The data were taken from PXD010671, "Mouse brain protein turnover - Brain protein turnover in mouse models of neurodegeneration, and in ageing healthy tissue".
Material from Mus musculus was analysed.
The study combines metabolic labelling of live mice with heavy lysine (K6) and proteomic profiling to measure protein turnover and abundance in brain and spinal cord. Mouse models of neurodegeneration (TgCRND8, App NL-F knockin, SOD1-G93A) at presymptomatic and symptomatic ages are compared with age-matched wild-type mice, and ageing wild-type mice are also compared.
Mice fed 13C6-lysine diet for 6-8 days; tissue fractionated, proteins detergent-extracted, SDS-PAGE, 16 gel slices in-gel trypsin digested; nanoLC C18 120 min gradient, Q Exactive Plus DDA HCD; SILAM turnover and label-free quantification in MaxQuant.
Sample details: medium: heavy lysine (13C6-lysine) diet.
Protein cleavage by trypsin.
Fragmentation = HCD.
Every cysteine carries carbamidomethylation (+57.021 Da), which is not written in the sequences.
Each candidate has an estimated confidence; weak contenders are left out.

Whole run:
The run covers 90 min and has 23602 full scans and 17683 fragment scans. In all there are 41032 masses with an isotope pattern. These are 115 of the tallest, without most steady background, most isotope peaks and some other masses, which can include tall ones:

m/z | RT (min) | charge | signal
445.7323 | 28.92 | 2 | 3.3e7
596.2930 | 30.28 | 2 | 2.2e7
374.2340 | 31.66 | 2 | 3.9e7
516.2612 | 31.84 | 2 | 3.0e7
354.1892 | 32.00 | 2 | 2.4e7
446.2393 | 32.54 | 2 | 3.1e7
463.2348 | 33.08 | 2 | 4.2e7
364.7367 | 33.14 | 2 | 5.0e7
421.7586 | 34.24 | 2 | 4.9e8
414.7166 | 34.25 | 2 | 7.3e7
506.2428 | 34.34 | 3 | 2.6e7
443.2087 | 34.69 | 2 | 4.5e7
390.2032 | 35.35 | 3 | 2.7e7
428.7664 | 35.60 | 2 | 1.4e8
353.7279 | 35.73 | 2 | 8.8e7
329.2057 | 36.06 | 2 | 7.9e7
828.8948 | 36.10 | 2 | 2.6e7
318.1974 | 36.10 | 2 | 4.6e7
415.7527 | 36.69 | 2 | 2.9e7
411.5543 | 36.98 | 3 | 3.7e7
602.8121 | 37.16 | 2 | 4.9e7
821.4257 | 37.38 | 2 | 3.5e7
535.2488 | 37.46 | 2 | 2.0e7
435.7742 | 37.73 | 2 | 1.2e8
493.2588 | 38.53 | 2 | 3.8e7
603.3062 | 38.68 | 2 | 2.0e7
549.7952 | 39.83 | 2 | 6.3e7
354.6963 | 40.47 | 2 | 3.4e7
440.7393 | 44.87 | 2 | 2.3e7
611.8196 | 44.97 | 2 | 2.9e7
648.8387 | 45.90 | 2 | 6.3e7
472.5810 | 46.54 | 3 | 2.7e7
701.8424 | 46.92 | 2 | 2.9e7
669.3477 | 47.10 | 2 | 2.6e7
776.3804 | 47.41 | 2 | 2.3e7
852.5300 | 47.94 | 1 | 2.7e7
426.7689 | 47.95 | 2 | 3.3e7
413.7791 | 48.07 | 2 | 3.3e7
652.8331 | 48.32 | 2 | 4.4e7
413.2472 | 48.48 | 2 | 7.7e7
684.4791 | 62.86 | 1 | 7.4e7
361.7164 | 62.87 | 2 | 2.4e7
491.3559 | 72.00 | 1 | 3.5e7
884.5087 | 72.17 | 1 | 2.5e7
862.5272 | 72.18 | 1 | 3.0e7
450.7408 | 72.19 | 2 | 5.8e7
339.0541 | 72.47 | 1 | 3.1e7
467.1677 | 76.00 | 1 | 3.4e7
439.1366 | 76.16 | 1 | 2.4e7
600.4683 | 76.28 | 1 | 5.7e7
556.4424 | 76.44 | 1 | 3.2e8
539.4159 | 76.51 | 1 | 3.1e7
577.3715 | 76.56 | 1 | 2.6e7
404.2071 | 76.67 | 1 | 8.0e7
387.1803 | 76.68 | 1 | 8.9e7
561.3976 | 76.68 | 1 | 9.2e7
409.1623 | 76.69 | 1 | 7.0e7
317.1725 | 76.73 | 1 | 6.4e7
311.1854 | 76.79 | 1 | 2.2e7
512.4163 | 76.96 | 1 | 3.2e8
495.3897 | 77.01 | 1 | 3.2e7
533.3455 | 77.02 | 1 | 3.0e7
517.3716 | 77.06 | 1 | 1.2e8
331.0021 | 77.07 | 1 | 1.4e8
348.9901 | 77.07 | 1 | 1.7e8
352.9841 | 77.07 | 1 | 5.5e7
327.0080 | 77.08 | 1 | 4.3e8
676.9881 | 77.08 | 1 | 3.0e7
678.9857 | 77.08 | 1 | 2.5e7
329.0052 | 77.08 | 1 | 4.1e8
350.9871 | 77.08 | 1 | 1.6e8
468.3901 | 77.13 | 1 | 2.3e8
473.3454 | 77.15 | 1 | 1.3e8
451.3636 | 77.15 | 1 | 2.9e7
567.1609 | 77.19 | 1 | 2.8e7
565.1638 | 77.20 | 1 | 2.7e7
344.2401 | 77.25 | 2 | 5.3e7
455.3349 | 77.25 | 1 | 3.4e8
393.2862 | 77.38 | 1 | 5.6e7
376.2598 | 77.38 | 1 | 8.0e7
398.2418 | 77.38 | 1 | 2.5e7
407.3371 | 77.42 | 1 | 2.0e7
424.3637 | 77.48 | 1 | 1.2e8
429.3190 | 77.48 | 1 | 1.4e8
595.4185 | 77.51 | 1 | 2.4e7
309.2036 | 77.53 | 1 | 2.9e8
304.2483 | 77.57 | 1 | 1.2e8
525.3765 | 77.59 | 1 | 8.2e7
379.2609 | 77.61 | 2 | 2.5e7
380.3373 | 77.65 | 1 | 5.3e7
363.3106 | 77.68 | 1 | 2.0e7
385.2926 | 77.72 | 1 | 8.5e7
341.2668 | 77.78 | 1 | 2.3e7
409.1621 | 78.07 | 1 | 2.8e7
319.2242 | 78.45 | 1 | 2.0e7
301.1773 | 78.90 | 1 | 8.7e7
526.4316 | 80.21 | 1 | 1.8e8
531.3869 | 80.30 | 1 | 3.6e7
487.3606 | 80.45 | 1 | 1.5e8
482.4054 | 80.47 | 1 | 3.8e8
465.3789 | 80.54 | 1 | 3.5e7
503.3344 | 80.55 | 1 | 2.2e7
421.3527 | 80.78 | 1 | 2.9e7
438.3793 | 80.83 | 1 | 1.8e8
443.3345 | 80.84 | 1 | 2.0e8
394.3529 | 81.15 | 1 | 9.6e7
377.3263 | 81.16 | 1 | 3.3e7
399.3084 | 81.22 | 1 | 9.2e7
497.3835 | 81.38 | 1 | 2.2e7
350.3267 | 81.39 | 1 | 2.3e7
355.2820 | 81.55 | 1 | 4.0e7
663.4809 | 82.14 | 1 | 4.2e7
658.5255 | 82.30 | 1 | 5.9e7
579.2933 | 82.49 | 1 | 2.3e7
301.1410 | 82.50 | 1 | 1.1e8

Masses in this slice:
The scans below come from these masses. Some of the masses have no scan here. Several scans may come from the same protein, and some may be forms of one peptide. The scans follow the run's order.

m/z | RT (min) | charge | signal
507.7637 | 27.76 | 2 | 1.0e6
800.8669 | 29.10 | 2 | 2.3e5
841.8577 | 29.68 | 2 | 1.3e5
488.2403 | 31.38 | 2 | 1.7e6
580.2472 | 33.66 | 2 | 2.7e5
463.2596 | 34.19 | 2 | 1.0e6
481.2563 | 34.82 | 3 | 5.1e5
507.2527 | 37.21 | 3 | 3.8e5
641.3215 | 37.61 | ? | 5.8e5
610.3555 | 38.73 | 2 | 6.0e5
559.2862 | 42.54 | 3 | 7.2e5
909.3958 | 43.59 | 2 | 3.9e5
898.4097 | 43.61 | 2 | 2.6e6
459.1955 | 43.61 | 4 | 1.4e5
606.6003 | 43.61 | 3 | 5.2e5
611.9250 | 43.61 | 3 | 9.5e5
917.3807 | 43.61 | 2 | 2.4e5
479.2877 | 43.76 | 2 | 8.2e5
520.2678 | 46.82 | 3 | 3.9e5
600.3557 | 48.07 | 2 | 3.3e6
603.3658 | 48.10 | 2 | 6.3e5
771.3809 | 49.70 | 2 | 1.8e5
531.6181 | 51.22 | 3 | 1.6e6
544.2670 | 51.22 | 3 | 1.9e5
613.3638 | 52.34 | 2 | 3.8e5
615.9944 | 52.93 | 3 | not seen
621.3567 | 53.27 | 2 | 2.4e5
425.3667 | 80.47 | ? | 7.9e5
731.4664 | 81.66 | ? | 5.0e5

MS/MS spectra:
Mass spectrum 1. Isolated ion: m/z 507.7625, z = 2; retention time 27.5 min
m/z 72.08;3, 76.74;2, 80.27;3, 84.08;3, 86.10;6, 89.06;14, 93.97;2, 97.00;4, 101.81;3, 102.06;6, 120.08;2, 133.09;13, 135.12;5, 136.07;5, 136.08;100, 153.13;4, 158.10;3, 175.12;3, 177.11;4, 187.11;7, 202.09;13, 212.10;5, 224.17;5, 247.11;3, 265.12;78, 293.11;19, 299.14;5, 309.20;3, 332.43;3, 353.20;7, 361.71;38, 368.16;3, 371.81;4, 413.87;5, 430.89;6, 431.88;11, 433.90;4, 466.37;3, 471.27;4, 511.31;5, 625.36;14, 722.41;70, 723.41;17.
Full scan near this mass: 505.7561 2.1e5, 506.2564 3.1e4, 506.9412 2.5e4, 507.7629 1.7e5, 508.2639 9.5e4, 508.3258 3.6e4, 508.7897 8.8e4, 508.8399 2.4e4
Marked peaks:
y1 153.13
y2 224.17
y5 511.31
y6 625.36
y7 722.41
y7++ 361.71
b2 293.11
y1-H2O 135.12
y7-NH3++ 353.20
a2 265.12
PN internal 212.10
PNS internal 299.14
immonium L/I 86.10
immonium E 102.06
immonium Y 136.08
Peptide matches:
1. YEPNSSLAK[Label:13C(6)] [99%]

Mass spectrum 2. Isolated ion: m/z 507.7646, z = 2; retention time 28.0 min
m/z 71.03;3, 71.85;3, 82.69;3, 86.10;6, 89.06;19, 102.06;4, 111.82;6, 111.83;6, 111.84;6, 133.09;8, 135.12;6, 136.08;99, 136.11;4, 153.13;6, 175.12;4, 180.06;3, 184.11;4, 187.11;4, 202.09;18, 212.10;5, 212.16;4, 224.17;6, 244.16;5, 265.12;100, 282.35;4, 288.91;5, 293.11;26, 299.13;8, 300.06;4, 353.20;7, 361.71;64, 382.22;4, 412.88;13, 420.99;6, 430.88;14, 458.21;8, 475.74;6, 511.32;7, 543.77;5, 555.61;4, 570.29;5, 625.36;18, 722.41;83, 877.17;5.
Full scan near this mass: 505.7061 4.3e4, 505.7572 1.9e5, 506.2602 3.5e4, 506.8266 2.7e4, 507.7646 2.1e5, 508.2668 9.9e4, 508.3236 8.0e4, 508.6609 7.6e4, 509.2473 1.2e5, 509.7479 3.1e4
Same precursor as scan 1. Recurring here: that scan's b2, y1, y2, y5, y6, y7 and y7++.
Marked peaks:
y1 153.13
y2 224.17
y5 511.32
y6 625.36
y7 722.41
y7++ 361.71
b2 293.11
y1-H2O 135.12
y1-NH3 136.11
y7-NH3++ 353.20
a2 265.12
PN-CO internal 184.11
PN internal 212.10
PNS internal 299.13
immonium L/I 86.10
immonium E 102.06
immonium Y 136.08
Peptide matches:
1. YEPNSSLAK[Label:13C(6)] [99%]

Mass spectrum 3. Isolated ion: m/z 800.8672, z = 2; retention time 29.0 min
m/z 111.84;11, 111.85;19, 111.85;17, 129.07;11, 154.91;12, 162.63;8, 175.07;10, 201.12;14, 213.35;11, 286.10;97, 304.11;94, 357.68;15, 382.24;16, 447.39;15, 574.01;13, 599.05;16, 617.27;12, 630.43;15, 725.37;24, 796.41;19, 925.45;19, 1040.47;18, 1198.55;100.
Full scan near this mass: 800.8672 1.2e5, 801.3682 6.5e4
Marked peaks:
y3 382.24
y6 725.37
y7 796.41
y8 925.45
y9 1040.47
y11 1198.55
b2 175.07
b3 304.11
b3-H2O 286.10
Peptide matches:
1. SSEVGTDEALDDTQK[Label:13C(6)] [99%]

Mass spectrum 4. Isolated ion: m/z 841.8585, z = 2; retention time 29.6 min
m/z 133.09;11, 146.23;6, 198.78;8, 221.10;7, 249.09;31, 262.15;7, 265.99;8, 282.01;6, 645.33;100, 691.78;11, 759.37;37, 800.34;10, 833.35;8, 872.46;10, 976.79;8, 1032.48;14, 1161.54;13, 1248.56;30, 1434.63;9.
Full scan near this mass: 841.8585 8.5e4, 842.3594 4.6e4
Marked peaks:
y2 262.15
y6 645.33
y7 759.37
y8 872.46
y9 1032.48
y10 1161.54
y11 1248.56
y13 1434.63
b2 249.09
a2 221.10
precursor-NH3++ 833.35
Peptide matches:
1. M[Oxidation]TGESECLNPSAQSR [99%]

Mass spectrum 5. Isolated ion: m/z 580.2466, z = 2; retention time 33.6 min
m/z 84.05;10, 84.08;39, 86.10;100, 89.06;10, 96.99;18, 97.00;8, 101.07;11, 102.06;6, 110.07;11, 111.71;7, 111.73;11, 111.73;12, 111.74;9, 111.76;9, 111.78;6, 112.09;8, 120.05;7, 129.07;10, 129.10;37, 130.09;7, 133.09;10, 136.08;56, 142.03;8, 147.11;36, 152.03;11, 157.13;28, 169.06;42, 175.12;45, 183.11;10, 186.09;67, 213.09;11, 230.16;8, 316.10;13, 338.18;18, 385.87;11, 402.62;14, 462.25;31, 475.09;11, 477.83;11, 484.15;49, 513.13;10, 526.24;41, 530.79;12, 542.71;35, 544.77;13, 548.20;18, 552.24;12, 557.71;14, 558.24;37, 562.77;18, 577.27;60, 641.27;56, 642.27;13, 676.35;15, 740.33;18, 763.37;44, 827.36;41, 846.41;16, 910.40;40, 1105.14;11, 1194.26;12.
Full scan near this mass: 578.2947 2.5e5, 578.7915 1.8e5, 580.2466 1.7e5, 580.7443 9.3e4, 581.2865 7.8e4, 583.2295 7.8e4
Marked peaks:
y1 175.12
y4 526.24
y5 641.27
y6 740.33
y7 827.36
b2 186.09
y4-CH4SO 462.25
y5-CH4SO 577.27
y7-CH4SO 763.37
b2-NH3 169.06
b3-NH3 316.10
immonium Q-NH3 84.05
immonium Q 101.07
immonium R-NH3 112.09
Peptide matches:
1. GQM[Oxidation]SVDGFM[Oxidation]R [99%]

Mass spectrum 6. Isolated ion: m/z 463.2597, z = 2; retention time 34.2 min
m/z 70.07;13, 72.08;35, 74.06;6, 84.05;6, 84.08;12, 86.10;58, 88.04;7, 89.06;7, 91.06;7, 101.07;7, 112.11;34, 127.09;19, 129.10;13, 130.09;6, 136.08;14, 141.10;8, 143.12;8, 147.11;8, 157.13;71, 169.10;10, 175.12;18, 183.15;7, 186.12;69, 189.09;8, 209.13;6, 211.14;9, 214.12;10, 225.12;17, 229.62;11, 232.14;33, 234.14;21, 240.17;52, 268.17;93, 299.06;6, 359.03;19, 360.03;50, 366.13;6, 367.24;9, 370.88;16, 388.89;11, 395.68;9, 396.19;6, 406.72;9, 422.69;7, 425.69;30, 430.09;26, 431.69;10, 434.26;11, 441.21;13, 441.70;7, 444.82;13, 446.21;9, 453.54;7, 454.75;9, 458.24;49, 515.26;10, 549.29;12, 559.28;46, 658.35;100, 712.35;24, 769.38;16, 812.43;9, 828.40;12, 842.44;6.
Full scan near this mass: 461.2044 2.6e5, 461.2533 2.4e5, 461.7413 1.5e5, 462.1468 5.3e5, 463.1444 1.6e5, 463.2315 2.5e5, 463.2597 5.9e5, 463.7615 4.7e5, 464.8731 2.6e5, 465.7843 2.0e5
Marked peaks: -
Peptide matches: no peptide assigned

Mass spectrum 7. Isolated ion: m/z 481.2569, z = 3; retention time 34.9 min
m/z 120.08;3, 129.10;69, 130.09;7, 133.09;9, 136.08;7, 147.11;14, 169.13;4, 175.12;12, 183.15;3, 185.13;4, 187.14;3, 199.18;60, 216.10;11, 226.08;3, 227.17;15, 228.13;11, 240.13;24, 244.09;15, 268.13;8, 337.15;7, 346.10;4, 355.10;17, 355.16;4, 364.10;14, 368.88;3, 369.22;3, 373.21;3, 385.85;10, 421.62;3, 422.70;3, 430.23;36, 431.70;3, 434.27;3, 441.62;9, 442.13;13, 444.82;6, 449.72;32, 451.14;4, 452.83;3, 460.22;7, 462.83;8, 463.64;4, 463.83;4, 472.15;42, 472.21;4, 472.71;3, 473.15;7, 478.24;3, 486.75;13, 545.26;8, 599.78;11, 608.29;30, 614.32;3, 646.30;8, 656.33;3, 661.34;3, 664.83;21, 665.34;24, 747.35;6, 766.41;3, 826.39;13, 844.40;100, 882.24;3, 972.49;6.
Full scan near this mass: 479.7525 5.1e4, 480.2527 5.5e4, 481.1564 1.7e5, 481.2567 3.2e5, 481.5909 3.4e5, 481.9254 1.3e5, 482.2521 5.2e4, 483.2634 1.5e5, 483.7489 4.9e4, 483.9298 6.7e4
Marked peaks:
y1 147.11
y3 373.21
y4 430.23
y5 545.26
y6 646.30
y7 747.35
y8 844.40
y8++ 422.70
y9 972.49
y9++ 486.75
y11++ 608.29
y12++ 664.83
b2 227.17
y1-H2O 129.10
y1-NH3 130.09
y8-H2O 826.39
y9-NH3++ 478.24
y11-NH3++ 599.78
y12-NH3++ 656.33
a2 199.18
NE-CO internal 216.10
NE-H2O internal 226.08
LN internal 228.13
NE internal 244.09
y12++ isotope 665.34
Peptide matches:
1. ILNEKPTTDGPEK [99%]

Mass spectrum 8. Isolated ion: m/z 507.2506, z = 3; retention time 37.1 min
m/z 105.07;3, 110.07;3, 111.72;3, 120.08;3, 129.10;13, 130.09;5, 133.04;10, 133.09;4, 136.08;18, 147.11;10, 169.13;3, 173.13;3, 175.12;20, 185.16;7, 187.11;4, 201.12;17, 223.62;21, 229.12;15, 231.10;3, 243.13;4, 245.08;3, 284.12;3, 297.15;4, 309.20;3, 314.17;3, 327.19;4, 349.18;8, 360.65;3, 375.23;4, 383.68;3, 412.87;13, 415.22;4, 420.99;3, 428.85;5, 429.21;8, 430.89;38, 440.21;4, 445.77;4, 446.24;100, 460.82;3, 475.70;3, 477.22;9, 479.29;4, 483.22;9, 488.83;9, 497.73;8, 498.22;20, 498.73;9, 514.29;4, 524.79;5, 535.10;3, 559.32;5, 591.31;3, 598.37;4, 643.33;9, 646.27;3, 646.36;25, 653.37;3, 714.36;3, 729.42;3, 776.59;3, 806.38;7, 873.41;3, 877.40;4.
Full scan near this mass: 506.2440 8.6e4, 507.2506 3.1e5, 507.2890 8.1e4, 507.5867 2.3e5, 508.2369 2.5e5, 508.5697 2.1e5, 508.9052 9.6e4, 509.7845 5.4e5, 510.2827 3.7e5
Marked peaks:
y1 175.12
y3 349.18
y4 446.24
y4++ 223.62
y5 559.32
y6 646.36
y7 806.38
b2 229.12
b5 514.29
b6 643.33
y4-NH3 429.21
a2 201.12
ET internal 231.10
LE internal 243.13
ETAL internal 415.22
immonium C(cam) 133.04
Peptide matches:
1. VETALEACSLPSSR [99%]

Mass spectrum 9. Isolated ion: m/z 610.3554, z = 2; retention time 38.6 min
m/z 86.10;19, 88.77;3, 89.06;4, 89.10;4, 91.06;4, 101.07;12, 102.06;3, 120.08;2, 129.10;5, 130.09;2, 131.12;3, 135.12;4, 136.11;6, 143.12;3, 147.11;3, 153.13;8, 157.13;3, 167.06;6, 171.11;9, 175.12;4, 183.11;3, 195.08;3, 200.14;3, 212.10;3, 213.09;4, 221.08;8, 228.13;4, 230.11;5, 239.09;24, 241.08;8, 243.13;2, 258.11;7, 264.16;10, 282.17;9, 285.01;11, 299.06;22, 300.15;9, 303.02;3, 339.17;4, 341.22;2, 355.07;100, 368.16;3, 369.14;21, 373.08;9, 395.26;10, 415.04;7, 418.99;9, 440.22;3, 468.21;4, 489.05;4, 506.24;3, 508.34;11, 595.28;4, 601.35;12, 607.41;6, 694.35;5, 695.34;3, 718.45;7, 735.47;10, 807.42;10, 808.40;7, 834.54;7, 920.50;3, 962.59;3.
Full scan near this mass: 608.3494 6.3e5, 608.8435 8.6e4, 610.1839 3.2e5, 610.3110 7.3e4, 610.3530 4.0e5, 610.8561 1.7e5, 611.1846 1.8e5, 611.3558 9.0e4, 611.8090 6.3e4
Marked peaks:
y1 153.13
y2 282.17
y3 395.26
y4 508.34
y5 607.41
y6 735.47
y7 834.54
y8 962.59
b2 258.11
y1-H2O 135.12
y1-NH3 136.11
y2-H2O 264.16
y6-NH3 718.45
b2-NH3 241.08
b3-H2O 368.16
b3-NH3 369.14
b4-NH3 468.21
b5-H2O 595.28
b6-H2O 694.35
b6-NH3 695.34
a1 101.07
a2 230.11
precursor-H2O++ 601.35
QVL internal 341.22
immonium L/I 86.10
immonium E 102.06
Peptide matches:
1. QEQVQVLIEK[Label:13C(6)] [99%]

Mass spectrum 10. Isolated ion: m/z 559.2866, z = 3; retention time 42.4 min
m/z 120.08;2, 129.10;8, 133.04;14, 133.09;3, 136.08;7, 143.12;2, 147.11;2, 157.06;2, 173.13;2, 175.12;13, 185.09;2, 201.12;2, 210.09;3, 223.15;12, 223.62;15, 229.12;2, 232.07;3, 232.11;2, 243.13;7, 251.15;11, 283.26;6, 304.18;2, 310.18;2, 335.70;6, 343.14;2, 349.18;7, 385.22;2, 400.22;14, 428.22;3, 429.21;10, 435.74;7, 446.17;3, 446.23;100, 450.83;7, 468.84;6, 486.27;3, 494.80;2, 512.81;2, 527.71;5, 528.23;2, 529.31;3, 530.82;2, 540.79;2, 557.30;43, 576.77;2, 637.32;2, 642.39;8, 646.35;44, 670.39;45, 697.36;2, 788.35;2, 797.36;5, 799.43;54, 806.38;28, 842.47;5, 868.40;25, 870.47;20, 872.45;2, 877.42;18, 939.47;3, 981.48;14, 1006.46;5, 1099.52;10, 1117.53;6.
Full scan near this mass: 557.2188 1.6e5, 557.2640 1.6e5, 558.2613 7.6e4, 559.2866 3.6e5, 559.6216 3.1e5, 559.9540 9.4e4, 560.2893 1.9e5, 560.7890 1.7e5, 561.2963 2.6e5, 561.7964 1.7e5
Relative to scan 8, the neutral mass is about 156.11 Da heavier. The peaks in common include scan 8's y1, y3, y4, y4++, y6 and y7. Moved by the same mass: scan 8's b2 to 385.22 (b3 here), b5 to 670.39 (b6 here), b6 to 799.43 (b7 here).
Marked peaks:
y1 175.12
y3 349.18
y4 446.23
y4++ 223.62
y6 646.35
y7 806.38
y8 877.42
y9 1006.46
b3 385.22
b4 486.27
b5 557.30
b6 670.39
b6++ 335.70
b7 799.43
b7++ 400.22
b8 870.47
b8++ 435.74
b10 1117.53
y4-H2O 428.22
y4-NH3 429.21
b2-NH3++ 120.08
b10-H2O 1099.52
a5 529.31
a6 642.39
a8 842.47
SL-CO internal 173.13
PS internal 185.09
SL internal 201.12
VE internal 229.12
AC internal 232.07
LE internal 243.13
immonium C(cam) 133.04
Peptide matches:
1. RVETALEACSLPSSR [99%]

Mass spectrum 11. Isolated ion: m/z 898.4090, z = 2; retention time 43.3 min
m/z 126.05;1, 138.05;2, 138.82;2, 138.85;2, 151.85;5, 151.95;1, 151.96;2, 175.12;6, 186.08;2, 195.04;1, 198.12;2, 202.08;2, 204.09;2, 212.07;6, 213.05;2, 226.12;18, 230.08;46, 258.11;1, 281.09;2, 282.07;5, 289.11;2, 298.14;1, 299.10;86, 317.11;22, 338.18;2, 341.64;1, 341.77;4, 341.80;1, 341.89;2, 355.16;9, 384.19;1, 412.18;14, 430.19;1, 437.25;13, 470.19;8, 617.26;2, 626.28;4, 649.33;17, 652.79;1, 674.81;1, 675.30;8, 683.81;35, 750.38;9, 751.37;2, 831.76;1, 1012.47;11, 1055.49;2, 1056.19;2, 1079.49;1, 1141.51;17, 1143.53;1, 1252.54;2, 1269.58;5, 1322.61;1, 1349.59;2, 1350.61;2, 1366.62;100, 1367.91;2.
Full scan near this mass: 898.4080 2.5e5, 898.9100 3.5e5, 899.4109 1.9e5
Marked peaks:
y1 175.12
y2 338.18
y3 437.25
y5 649.33
y6 750.38
y8 1012.47
y9 1141.51
y10 1269.58
y11 1366.62
y11++ 683.81
b2 230.08
b3 317.11
b4 430.19
y10-NH3 1252.54
y10-H2O++ 626.28
y11-NH3 1349.59
y11-H2O++ 674.81
y11-NH3++ 675.30
b2-H2O 212.07
b2-NH3 213.05
b3-H2O 299.10
b4-H2O 412.18
a2 202.08
a3 289.11
PQ-CO internal 198.12
PQ internal 226.12
QE internal 258.11
PQE internal 355.16
PQED internal 470.19
PQEDF internal 617.26
Peptide matches:
1. NDSIPQEDFTPDVYR [99%]

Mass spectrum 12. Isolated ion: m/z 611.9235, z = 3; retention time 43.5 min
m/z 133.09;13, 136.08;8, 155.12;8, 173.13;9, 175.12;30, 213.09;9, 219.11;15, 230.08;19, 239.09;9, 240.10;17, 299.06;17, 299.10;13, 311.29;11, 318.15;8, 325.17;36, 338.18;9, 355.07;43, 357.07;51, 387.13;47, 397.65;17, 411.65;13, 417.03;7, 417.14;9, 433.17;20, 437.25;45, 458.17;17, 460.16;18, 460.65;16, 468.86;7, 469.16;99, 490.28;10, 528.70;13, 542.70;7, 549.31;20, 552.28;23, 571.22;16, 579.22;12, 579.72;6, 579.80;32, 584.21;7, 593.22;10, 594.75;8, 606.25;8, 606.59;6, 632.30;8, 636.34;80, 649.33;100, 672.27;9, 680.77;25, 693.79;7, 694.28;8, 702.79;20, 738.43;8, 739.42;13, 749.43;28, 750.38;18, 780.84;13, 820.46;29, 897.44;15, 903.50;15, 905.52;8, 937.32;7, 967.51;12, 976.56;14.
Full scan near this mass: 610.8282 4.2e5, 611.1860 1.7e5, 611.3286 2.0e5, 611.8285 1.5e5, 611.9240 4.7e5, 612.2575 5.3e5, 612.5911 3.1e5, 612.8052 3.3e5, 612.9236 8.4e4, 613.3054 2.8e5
Compared with scan 11, the neutral mass is about 37.95 Da heavier. Shared peaks include scan 11's b2, y1, y2, y3, y5 and y6. Moved by the same mass, divided by the ion's charge: scan 11's y11++ to 702.79.
Marked peaks:
y1 175.12
y2 338.18
y3 437.25
y4 552.28
y5 649.33
y5++ 325.17
y6 750.38
y7 897.44
y11++ 702.79
b2 230.08
b8 937.32
y5-NH3 632.30
y11-H2O++ 693.79
b3-H2O 299.10
precursor-NH3+++ 606.25
immonium Y 136.08
Peptide matches:
1. NDSIPQEDFTPDVYR + a calcium ion in place of two protons (+37.947 Da) (site open) [90%]

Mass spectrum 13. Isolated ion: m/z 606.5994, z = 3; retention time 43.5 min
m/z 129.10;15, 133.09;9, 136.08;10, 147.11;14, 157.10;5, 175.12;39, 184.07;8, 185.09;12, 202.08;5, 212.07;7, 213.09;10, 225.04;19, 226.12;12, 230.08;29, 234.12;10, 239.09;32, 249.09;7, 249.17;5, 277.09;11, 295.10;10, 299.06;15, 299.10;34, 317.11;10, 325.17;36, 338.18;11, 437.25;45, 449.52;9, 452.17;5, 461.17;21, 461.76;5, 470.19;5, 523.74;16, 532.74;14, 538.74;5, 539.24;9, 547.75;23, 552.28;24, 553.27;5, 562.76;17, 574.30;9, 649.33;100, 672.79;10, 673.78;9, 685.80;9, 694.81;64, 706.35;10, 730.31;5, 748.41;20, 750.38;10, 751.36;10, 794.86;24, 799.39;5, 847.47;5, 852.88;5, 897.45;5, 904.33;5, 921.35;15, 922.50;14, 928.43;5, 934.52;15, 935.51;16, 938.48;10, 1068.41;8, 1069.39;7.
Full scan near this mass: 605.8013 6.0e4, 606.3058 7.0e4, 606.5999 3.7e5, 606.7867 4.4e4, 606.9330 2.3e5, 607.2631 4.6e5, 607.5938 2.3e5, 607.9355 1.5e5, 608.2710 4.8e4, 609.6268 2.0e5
Relative to scan 11, the neutral mass is about 21.97 Da heavier. Recurring here: that scan's b2, b3, y1, y2, y3, y5 and y6. Moved by the same mass, divided by the ion's charge: that scan's y11++ to 694.81.
Marked peaks:
y1 175.12
y2 338.18
y3 437.25
y4 552.28
y5 649.33
y5++ 325.17
y6 750.38
y7 897.45
y11++ 694.81
y13++ 794.86
b2 230.08
b3 317.11
b8 921.35
b9 1068.41
y11-H2O++ 685.80
b2-H2O 212.07
b3-H2O 299.10
b8-NH3 904.33
a2 202.08
PD-CO internal 185.09
PD internal 213.09
PQ internal 226.12
immonium Y 136.08
Peptide matches:
1. NDSIPQEDFTPDVYR, carrying a sodium ion in place of a proton (+21.982 Da) at an undetermined site [90%]

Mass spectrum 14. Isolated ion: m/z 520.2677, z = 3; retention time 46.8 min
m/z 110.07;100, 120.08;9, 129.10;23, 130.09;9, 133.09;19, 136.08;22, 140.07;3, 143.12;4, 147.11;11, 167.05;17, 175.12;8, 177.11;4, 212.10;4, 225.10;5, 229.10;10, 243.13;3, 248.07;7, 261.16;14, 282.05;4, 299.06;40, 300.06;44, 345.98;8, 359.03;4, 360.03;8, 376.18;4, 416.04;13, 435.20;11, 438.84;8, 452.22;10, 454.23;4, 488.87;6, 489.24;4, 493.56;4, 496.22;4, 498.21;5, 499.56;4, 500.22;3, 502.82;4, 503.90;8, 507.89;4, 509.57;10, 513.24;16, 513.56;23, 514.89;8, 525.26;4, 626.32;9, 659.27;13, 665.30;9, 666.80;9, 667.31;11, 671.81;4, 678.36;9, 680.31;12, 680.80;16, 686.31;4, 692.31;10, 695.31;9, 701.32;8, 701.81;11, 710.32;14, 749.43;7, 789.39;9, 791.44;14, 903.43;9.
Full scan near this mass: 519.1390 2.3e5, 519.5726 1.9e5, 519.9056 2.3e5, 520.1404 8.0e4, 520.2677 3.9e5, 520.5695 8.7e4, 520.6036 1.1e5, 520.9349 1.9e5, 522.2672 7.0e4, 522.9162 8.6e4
Marked peaks:
y1 147.11
y2 261.16
y3 376.18
y4 513.24
y5 626.32
y6 789.39
y7 903.43
y7++ 452.22
y1-H2O 129.10
y1-NH3 130.09
y4-NH3 496.22
b2-H2O 212.10
b4-H2O 454.23
b5-H2O 525.26
immonium H 110.07
immonium Y 136.08
Peptide matches:
1. QTLEALNYLHDNK [99%]

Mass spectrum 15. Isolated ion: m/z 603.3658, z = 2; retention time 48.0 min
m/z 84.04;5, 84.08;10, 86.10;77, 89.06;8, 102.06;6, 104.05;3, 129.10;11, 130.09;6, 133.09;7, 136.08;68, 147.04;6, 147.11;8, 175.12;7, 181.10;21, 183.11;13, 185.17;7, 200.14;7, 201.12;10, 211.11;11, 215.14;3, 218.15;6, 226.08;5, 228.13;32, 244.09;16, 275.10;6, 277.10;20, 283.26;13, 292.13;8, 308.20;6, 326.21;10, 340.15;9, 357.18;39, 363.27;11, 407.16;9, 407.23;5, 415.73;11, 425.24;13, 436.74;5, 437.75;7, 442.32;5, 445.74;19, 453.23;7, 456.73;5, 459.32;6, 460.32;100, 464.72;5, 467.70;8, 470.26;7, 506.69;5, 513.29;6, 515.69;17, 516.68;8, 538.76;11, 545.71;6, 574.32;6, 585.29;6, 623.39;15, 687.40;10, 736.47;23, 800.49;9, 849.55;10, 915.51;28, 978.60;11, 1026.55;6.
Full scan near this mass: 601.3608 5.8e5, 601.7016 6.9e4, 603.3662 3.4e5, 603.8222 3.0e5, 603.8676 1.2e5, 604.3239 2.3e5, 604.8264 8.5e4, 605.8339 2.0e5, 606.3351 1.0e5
Marked peaks:
y3 363.27
y4 460.32
y5 623.39
y6 736.47
y7 849.55
y8 978.60
b2 228.13
b3 357.18
b4 470.26
b2-NH3 211.11
b3-NH3 340.15
b4-NH3 453.23
a2 200.14
NE-H2O internal 226.08
NE internal 244.09
PPL internal 308.20
immonium E-H2O 84.04
immonium L/I 86.10
immonium E 102.06
immonium Y 136.08
Peptide matches:
1. LNEILYPPLK[Label:13C(6)] [99%]

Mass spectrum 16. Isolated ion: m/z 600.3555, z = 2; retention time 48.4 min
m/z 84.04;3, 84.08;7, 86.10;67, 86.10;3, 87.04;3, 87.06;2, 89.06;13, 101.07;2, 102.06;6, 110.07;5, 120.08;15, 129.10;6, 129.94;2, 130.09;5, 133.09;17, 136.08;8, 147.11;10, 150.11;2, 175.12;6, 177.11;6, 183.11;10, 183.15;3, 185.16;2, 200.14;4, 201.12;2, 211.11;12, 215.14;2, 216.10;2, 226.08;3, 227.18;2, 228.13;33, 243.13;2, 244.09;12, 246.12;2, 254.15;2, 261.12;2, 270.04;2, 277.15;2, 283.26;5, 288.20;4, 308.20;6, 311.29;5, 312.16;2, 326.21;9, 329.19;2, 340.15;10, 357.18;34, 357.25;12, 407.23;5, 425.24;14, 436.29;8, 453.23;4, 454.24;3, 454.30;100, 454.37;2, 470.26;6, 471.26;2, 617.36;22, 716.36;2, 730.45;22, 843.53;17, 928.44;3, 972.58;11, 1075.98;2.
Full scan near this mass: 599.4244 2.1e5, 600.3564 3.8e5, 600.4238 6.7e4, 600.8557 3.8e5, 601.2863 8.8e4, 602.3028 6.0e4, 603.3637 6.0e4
Against scan 15, the neutral mass is about 6.02 Da lighter. The peaks in common include that scan's b2, b3 and b4. Moved by the same mass: that scan's y3 to 357.25, y4 to 454.30, y5 to 617.36, y6 to 730.45, y7 to 843.53.
Marked peaks:
y1 147.11
y3 357.25
y4 454.30
y5 617.36
y6 730.45
y7 843.53
y8 972.58
b2 228.13
b3 357.18
b4 470.26
y1-H2O 129.10
y1-NH3 130.09
y4-H2O 436.29
b2-NH3 211.11
b3-NH3 340.15
b4-NH3 453.23
a2 200.14
a3 329.19
EI-CO internal 215.14
NE-CO internal 216.10
NE-H2O internal 226.08
IL internal 227.18
EI internal 243.13
NE internal 244.09
YP internal 261.12
LY internal 277.15
PPL internal 308.20
immonium E-H2O 84.04
immonium K-NH3 84.08
immonium L/I 86.10
immonium N 87.06
immonium E 102.06
immonium Y 136.08
Peptide matches:
1. LNEILYPPLK [99%]

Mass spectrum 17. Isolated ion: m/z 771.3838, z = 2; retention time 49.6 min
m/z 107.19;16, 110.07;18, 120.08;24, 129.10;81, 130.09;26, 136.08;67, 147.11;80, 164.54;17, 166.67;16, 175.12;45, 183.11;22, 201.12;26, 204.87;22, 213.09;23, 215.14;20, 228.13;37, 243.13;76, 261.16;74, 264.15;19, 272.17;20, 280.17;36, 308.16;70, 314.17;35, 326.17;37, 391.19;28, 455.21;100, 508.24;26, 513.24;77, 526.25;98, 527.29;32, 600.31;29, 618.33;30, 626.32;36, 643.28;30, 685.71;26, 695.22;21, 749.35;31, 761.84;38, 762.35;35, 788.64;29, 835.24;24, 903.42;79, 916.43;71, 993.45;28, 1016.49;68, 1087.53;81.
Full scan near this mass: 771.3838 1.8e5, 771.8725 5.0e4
Relative to scan 14, the neutral mass is about 17.03 Da lighter. Recurring here: scan 14's y1, y2, y4, y5 and y7.
Marked peaks:
y1 147.11
y2 261.16
y4 513.24
y5 626.32
y7 903.42
b2 213.09
b3 326.17
b4 455.21
b5 526.25
b8 916.43
y1-H2O 129.10
y1-NH3 130.09
b3-H2O 308.16
b5-H2O 508.24
TL internal 215.14
LN internal 228.13
LE internal 243.13
LEA internal 314.17
immonium H 110.07
immonium Y 136.08
Peptide matches:
1. [Gln->pyro-Glu]-QTLEALNYLHDNK [99%]

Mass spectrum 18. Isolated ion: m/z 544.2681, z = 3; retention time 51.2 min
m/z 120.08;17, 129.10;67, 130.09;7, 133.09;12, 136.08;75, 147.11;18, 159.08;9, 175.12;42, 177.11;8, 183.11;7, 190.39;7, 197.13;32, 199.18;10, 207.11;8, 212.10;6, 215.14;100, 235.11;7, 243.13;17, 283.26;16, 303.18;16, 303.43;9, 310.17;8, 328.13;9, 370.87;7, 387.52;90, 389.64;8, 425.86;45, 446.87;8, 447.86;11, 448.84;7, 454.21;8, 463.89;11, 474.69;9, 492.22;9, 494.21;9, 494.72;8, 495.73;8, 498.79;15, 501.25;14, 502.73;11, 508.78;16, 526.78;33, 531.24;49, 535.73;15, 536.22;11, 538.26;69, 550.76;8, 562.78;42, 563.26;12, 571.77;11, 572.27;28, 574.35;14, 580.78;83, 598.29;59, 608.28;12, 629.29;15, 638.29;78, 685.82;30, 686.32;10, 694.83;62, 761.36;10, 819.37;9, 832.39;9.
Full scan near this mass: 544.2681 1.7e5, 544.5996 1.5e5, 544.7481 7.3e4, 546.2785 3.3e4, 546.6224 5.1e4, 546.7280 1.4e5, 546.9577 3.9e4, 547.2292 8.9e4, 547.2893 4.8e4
Marked peaks:
y1 175.12
y2 303.18
y8++ 502.73
y9++ 531.24
y10++ 580.78
y11++ 638.29
y11+++ 425.86
y12++ 694.83
y13+++ 501.25
b2 243.13
y10-H2O++ 571.77
y10-NH3++ 572.27
y11-H2O++ 629.29
y12-H2O++ 685.82
y12-NH3++ 686.32
a2 215.14
precursor-H2O+++ 538.26
Peptide matches:
1. ELLDVGNIGHLEQR with a calcium ion in place of two protons (+37.947 Da); the site is not settled [90%]

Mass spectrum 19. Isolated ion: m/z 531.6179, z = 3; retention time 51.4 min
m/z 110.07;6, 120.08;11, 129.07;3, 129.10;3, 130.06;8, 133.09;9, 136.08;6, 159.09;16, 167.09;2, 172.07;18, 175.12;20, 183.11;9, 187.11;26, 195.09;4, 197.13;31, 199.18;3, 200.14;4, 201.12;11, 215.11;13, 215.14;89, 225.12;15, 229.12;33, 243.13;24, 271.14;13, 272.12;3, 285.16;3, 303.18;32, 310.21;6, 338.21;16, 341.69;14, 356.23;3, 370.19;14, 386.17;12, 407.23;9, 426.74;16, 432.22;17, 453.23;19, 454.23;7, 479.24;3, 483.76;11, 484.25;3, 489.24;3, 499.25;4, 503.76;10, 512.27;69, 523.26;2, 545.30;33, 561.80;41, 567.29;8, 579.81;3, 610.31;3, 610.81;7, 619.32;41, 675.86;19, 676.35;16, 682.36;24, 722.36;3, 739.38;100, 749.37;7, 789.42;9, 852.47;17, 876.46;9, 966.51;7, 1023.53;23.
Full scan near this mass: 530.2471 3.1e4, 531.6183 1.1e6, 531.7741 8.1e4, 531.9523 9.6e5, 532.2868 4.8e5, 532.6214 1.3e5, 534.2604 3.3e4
Against scan 18, the neutral mass is about 37.95 Da lighter. The peaks in common include that scan's b2, y1 and y2. Moved by the same mass, divided by the ion's charge: that scan's y8++ to 483.76, y9++ to 512.27, y10++ to 561.80, y11++ to 619.32, y12++ to 675.86.
Marked peaks:
y1 175.12
y2 303.18
y3 432.22
y4 545.30
y5 682.36
y5++ 341.69
y6 739.38
y6++ 370.19
y7 852.47
y7++ 426.74
y8 966.51
y8++ 483.76
y9 1023.53
y9++ 512.27
y10++ 561.80
y11++ 619.32
y12++ 675.86
b2 243.13
y6-NH3 722.36
y9-NH3++ 503.76
y11-H2O++ 610.31
y11-NH3++ 610.81
b2-H2O 225.12
b3-H2O 338.21
b4-H2O 453.23
a2 215.14
GH-CO internal 167.09
GN internal 172.07
GH internal 195.09
LD-CO internal 201.12
LD internal 229.12
VGN internal 271.14
DVG internal 272.12
DVGN internal 386.17
immonium H 110.07
Peptide matches:
1. ELLDVGNIGHLEQR [99%]

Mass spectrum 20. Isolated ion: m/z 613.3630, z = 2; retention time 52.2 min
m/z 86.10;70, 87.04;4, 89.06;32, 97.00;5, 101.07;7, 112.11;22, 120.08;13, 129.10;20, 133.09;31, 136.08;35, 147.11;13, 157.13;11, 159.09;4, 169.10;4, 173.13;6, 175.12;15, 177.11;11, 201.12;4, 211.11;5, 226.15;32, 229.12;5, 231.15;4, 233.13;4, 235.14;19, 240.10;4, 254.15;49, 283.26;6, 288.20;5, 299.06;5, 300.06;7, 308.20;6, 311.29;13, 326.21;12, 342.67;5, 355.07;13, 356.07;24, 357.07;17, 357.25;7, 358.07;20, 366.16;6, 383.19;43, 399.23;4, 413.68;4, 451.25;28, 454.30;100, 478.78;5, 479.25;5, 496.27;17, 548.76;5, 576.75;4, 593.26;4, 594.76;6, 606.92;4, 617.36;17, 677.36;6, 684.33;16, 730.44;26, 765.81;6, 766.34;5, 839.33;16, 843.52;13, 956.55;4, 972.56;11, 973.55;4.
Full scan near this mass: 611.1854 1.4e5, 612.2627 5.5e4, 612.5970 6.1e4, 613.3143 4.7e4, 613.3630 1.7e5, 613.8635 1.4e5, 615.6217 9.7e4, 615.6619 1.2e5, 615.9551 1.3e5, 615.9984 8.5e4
Compared with scan 16, this peptide measures about 26.02 Da heavier. Shared peaks include that scan's y1, y3, y4, y5, y6 and y7. Shifted by that mass: scan 16's b2 to 254.15, b3 to 383.19, b4 to 496.27.
Marked peaks:
y1 147.11
y3 357.25
y4 454.30
y5 617.36
y6 730.44
y7 843.52
b2 254.15
b3 383.19
b4 496.27
y1-H2O 129.10
b3-NH3 366.16
b4-NH3 479.25
a1 112.11
a2 226.15
PPL internal 308.20
immonium L/I 86.10
immonium Y 136.08
Peptide matches:
1. [Delta:H(2)C(2)]-LNEILYPPLK [90%]

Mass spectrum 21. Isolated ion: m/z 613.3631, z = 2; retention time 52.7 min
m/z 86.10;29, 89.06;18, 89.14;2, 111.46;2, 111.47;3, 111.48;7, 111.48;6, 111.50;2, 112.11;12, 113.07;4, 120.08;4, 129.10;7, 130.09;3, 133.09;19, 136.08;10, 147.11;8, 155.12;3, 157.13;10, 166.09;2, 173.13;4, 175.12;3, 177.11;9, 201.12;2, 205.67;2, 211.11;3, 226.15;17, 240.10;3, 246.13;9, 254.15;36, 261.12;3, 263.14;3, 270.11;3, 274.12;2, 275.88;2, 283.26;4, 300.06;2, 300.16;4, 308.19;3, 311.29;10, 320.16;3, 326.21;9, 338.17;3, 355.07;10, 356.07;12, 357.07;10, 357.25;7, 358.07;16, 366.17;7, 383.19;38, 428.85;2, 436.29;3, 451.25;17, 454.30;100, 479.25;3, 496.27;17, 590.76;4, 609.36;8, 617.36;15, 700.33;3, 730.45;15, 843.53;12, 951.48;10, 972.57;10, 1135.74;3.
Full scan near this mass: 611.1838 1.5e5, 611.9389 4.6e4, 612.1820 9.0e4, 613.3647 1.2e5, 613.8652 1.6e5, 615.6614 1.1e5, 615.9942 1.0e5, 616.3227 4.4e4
Same precursor as scan 20. Recurring here: that scan's b3, b4, y1, y3, y4, y5, y6 and y7.
Marked peaks:
y1 147.11
y3 357.25
y4 454.30
y5 617.36
y6 730.45
y7 843.53
y8 972.57
b2 254.15
b3 383.19
b4 496.27
b5 609.36
y1-H2O 129.10
y1-NH3 130.09
y4-H2O 436.29
b3-NH3 366.17
b4-NH3 479.25
a1 112.11
a2 226.15
YP internal 261.12
PPL internal 308.19
immonium L/I 86.10
immonium Y 136.08
Peptide matches:
1. [Delta:H(2)C(2)]-LNEILYPPLK [90%]

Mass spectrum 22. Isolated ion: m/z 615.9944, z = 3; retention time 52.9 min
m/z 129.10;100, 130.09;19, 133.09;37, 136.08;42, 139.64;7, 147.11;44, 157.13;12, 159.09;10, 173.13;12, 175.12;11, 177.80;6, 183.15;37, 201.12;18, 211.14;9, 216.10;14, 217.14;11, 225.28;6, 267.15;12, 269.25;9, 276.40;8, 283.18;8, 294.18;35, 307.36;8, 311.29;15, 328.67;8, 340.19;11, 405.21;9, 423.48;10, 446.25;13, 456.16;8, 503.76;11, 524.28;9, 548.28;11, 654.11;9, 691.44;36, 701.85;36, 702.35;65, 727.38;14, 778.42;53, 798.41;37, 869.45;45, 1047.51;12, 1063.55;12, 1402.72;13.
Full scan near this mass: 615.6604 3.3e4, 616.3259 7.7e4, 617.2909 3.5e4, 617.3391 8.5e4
Marked peaks: -
Peptide matches: unknown

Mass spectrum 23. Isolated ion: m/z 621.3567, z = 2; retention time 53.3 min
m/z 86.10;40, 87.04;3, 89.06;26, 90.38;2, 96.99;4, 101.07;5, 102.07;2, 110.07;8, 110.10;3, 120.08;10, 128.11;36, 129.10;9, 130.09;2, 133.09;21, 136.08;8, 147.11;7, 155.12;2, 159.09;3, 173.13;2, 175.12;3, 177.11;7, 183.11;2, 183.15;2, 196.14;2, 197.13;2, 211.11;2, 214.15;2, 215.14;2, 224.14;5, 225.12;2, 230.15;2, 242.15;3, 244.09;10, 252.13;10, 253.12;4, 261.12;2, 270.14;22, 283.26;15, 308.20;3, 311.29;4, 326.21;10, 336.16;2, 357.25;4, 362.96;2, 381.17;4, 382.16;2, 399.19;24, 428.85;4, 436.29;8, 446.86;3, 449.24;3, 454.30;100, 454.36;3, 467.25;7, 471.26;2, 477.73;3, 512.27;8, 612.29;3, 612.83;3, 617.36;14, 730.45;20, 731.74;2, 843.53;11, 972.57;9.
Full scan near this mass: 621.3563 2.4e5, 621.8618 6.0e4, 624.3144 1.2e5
Against scan 16, the neutral mass is about 42.00 Da heavier. Shared peaks include scan 16's y1, y3, y4, y5, y6, y7 and y8. Shifted by that mass: scan 16's b2 to 270.14, b3 to 399.19, b4 to 512.27.
Marked peaks:
y1 147.11
y3 357.25
y4 454.30
y5 617.36
y6 730.45
y7 843.53
y8 972.57
b2 270.14
b3 399.19
b4 512.27
y1-H2O 129.10
y1-NH3 130.09
y4-H2O 436.29
b2-H2O 252.13
b2-NH3 253.12
b3-H2O 381.17
b3-NH3 382.16
a1 128.11
a2 242.15
NE internal 244.09
YP internal 261.12
PPL internal 308.20
LYPP internal 471.26
immonium L/I 86.10
immonium Y 136.08
Peptide matches:
1. [Acetyl]-LNEILYPPLK [70%]

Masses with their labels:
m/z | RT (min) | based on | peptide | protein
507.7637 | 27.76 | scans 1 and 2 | YEPNSSLAK[Label:13C(6)] | Plcb1
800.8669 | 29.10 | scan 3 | SSEVGTDEALDDTQK[Label:13C(6)] | Slk
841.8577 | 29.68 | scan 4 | M[Oxidation]TGESECLNPSAQSR | Slk
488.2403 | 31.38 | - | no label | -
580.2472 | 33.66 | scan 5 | GQM[Oxidation]SVDGFM[Oxidation]R | Plcb1
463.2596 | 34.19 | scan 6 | no label | -
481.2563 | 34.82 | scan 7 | ILNEKPTTDGPEK | Slk
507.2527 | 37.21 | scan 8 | VETALEACSLPSSR | Plcb1
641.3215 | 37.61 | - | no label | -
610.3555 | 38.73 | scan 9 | QEQVQVLIEK[Label:13C(6)] | Plcb1
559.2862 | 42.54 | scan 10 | RVETALEACSLPSSR | Plcb1
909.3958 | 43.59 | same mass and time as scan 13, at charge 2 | NDSIPQEDFTPDVYR + a sodium ion in place of a proton (+21.982 Da) (site open) | Plcb1
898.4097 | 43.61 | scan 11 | NDSIPQEDFTPDVYR | Plcb1
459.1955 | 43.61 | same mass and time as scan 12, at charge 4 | NDSIPQEDFTPDVYR and a calcium ion in place of two protons (+37.947 Da), position not fixed by the fragments | Plcb1
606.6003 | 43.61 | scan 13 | NDSIPQEDFTPDVYR + a sodium ion in place of a proton (+21.982 Da) (site open) | Plcb1
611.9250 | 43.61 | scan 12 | NDSIPQEDFTPDVYR plus a calcium ion in place of two protons (+37.947 Da), site not determined | Plcb1
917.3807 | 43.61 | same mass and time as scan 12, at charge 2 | NDSIPQEDFTPDVYR and a calcium ion in place of two protons (+37.947 Da), position not fixed by the fragments | Plcb1
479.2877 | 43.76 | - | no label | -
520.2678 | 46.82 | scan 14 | QTLEALNYLHDNK | Slk
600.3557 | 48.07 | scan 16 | LNEILYPPLK | Plcb1
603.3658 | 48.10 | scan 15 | LNEILYPPLK[Label:13C(6)] | Plcb1
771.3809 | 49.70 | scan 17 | [Gln->pyro-Glu]-QTLEALNYLHDNK | Slk
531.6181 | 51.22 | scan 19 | ELLDVGNIGHLEQR | Plcb1
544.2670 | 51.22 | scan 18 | ELLDVGNIGHLEQR and a calcium ion in place of two protons (+37.947 Da), position not fixed by the fragments | Plcb1
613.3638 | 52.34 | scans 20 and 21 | [Delta:H(2)C(2)]-LNEILYPPLK | Plcb1
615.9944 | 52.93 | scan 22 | no label | -
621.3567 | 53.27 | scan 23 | [Acetyl]-LNEILYPPLK (uncertain) | Plcb1, if the peptide is right
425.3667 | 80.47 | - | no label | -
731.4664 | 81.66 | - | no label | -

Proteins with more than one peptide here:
- Scans 1, 2, 5, 8, 9, 10, 11, 12, 13, 15, 16, 18, 19, 20 and 21: 8 peptides of 1-phosphatidylinositol 4,5-bisphosphate phosphodiesterase beta-1 (Plcb1, Q9Z1B3). These scans cover residues 88-101, 184-213, 258-286 and 288-297 of its 1216 residues. Scan 23 may belong here too.
- Scans 3, 4, 7, 14 and 17: 4 peptides of STE20-like serine/threonine-protein kinase (Slk, O54988). These scans cover residues 138-150, 380-392, 542-556 and 1204-1218 of its 1233 residues.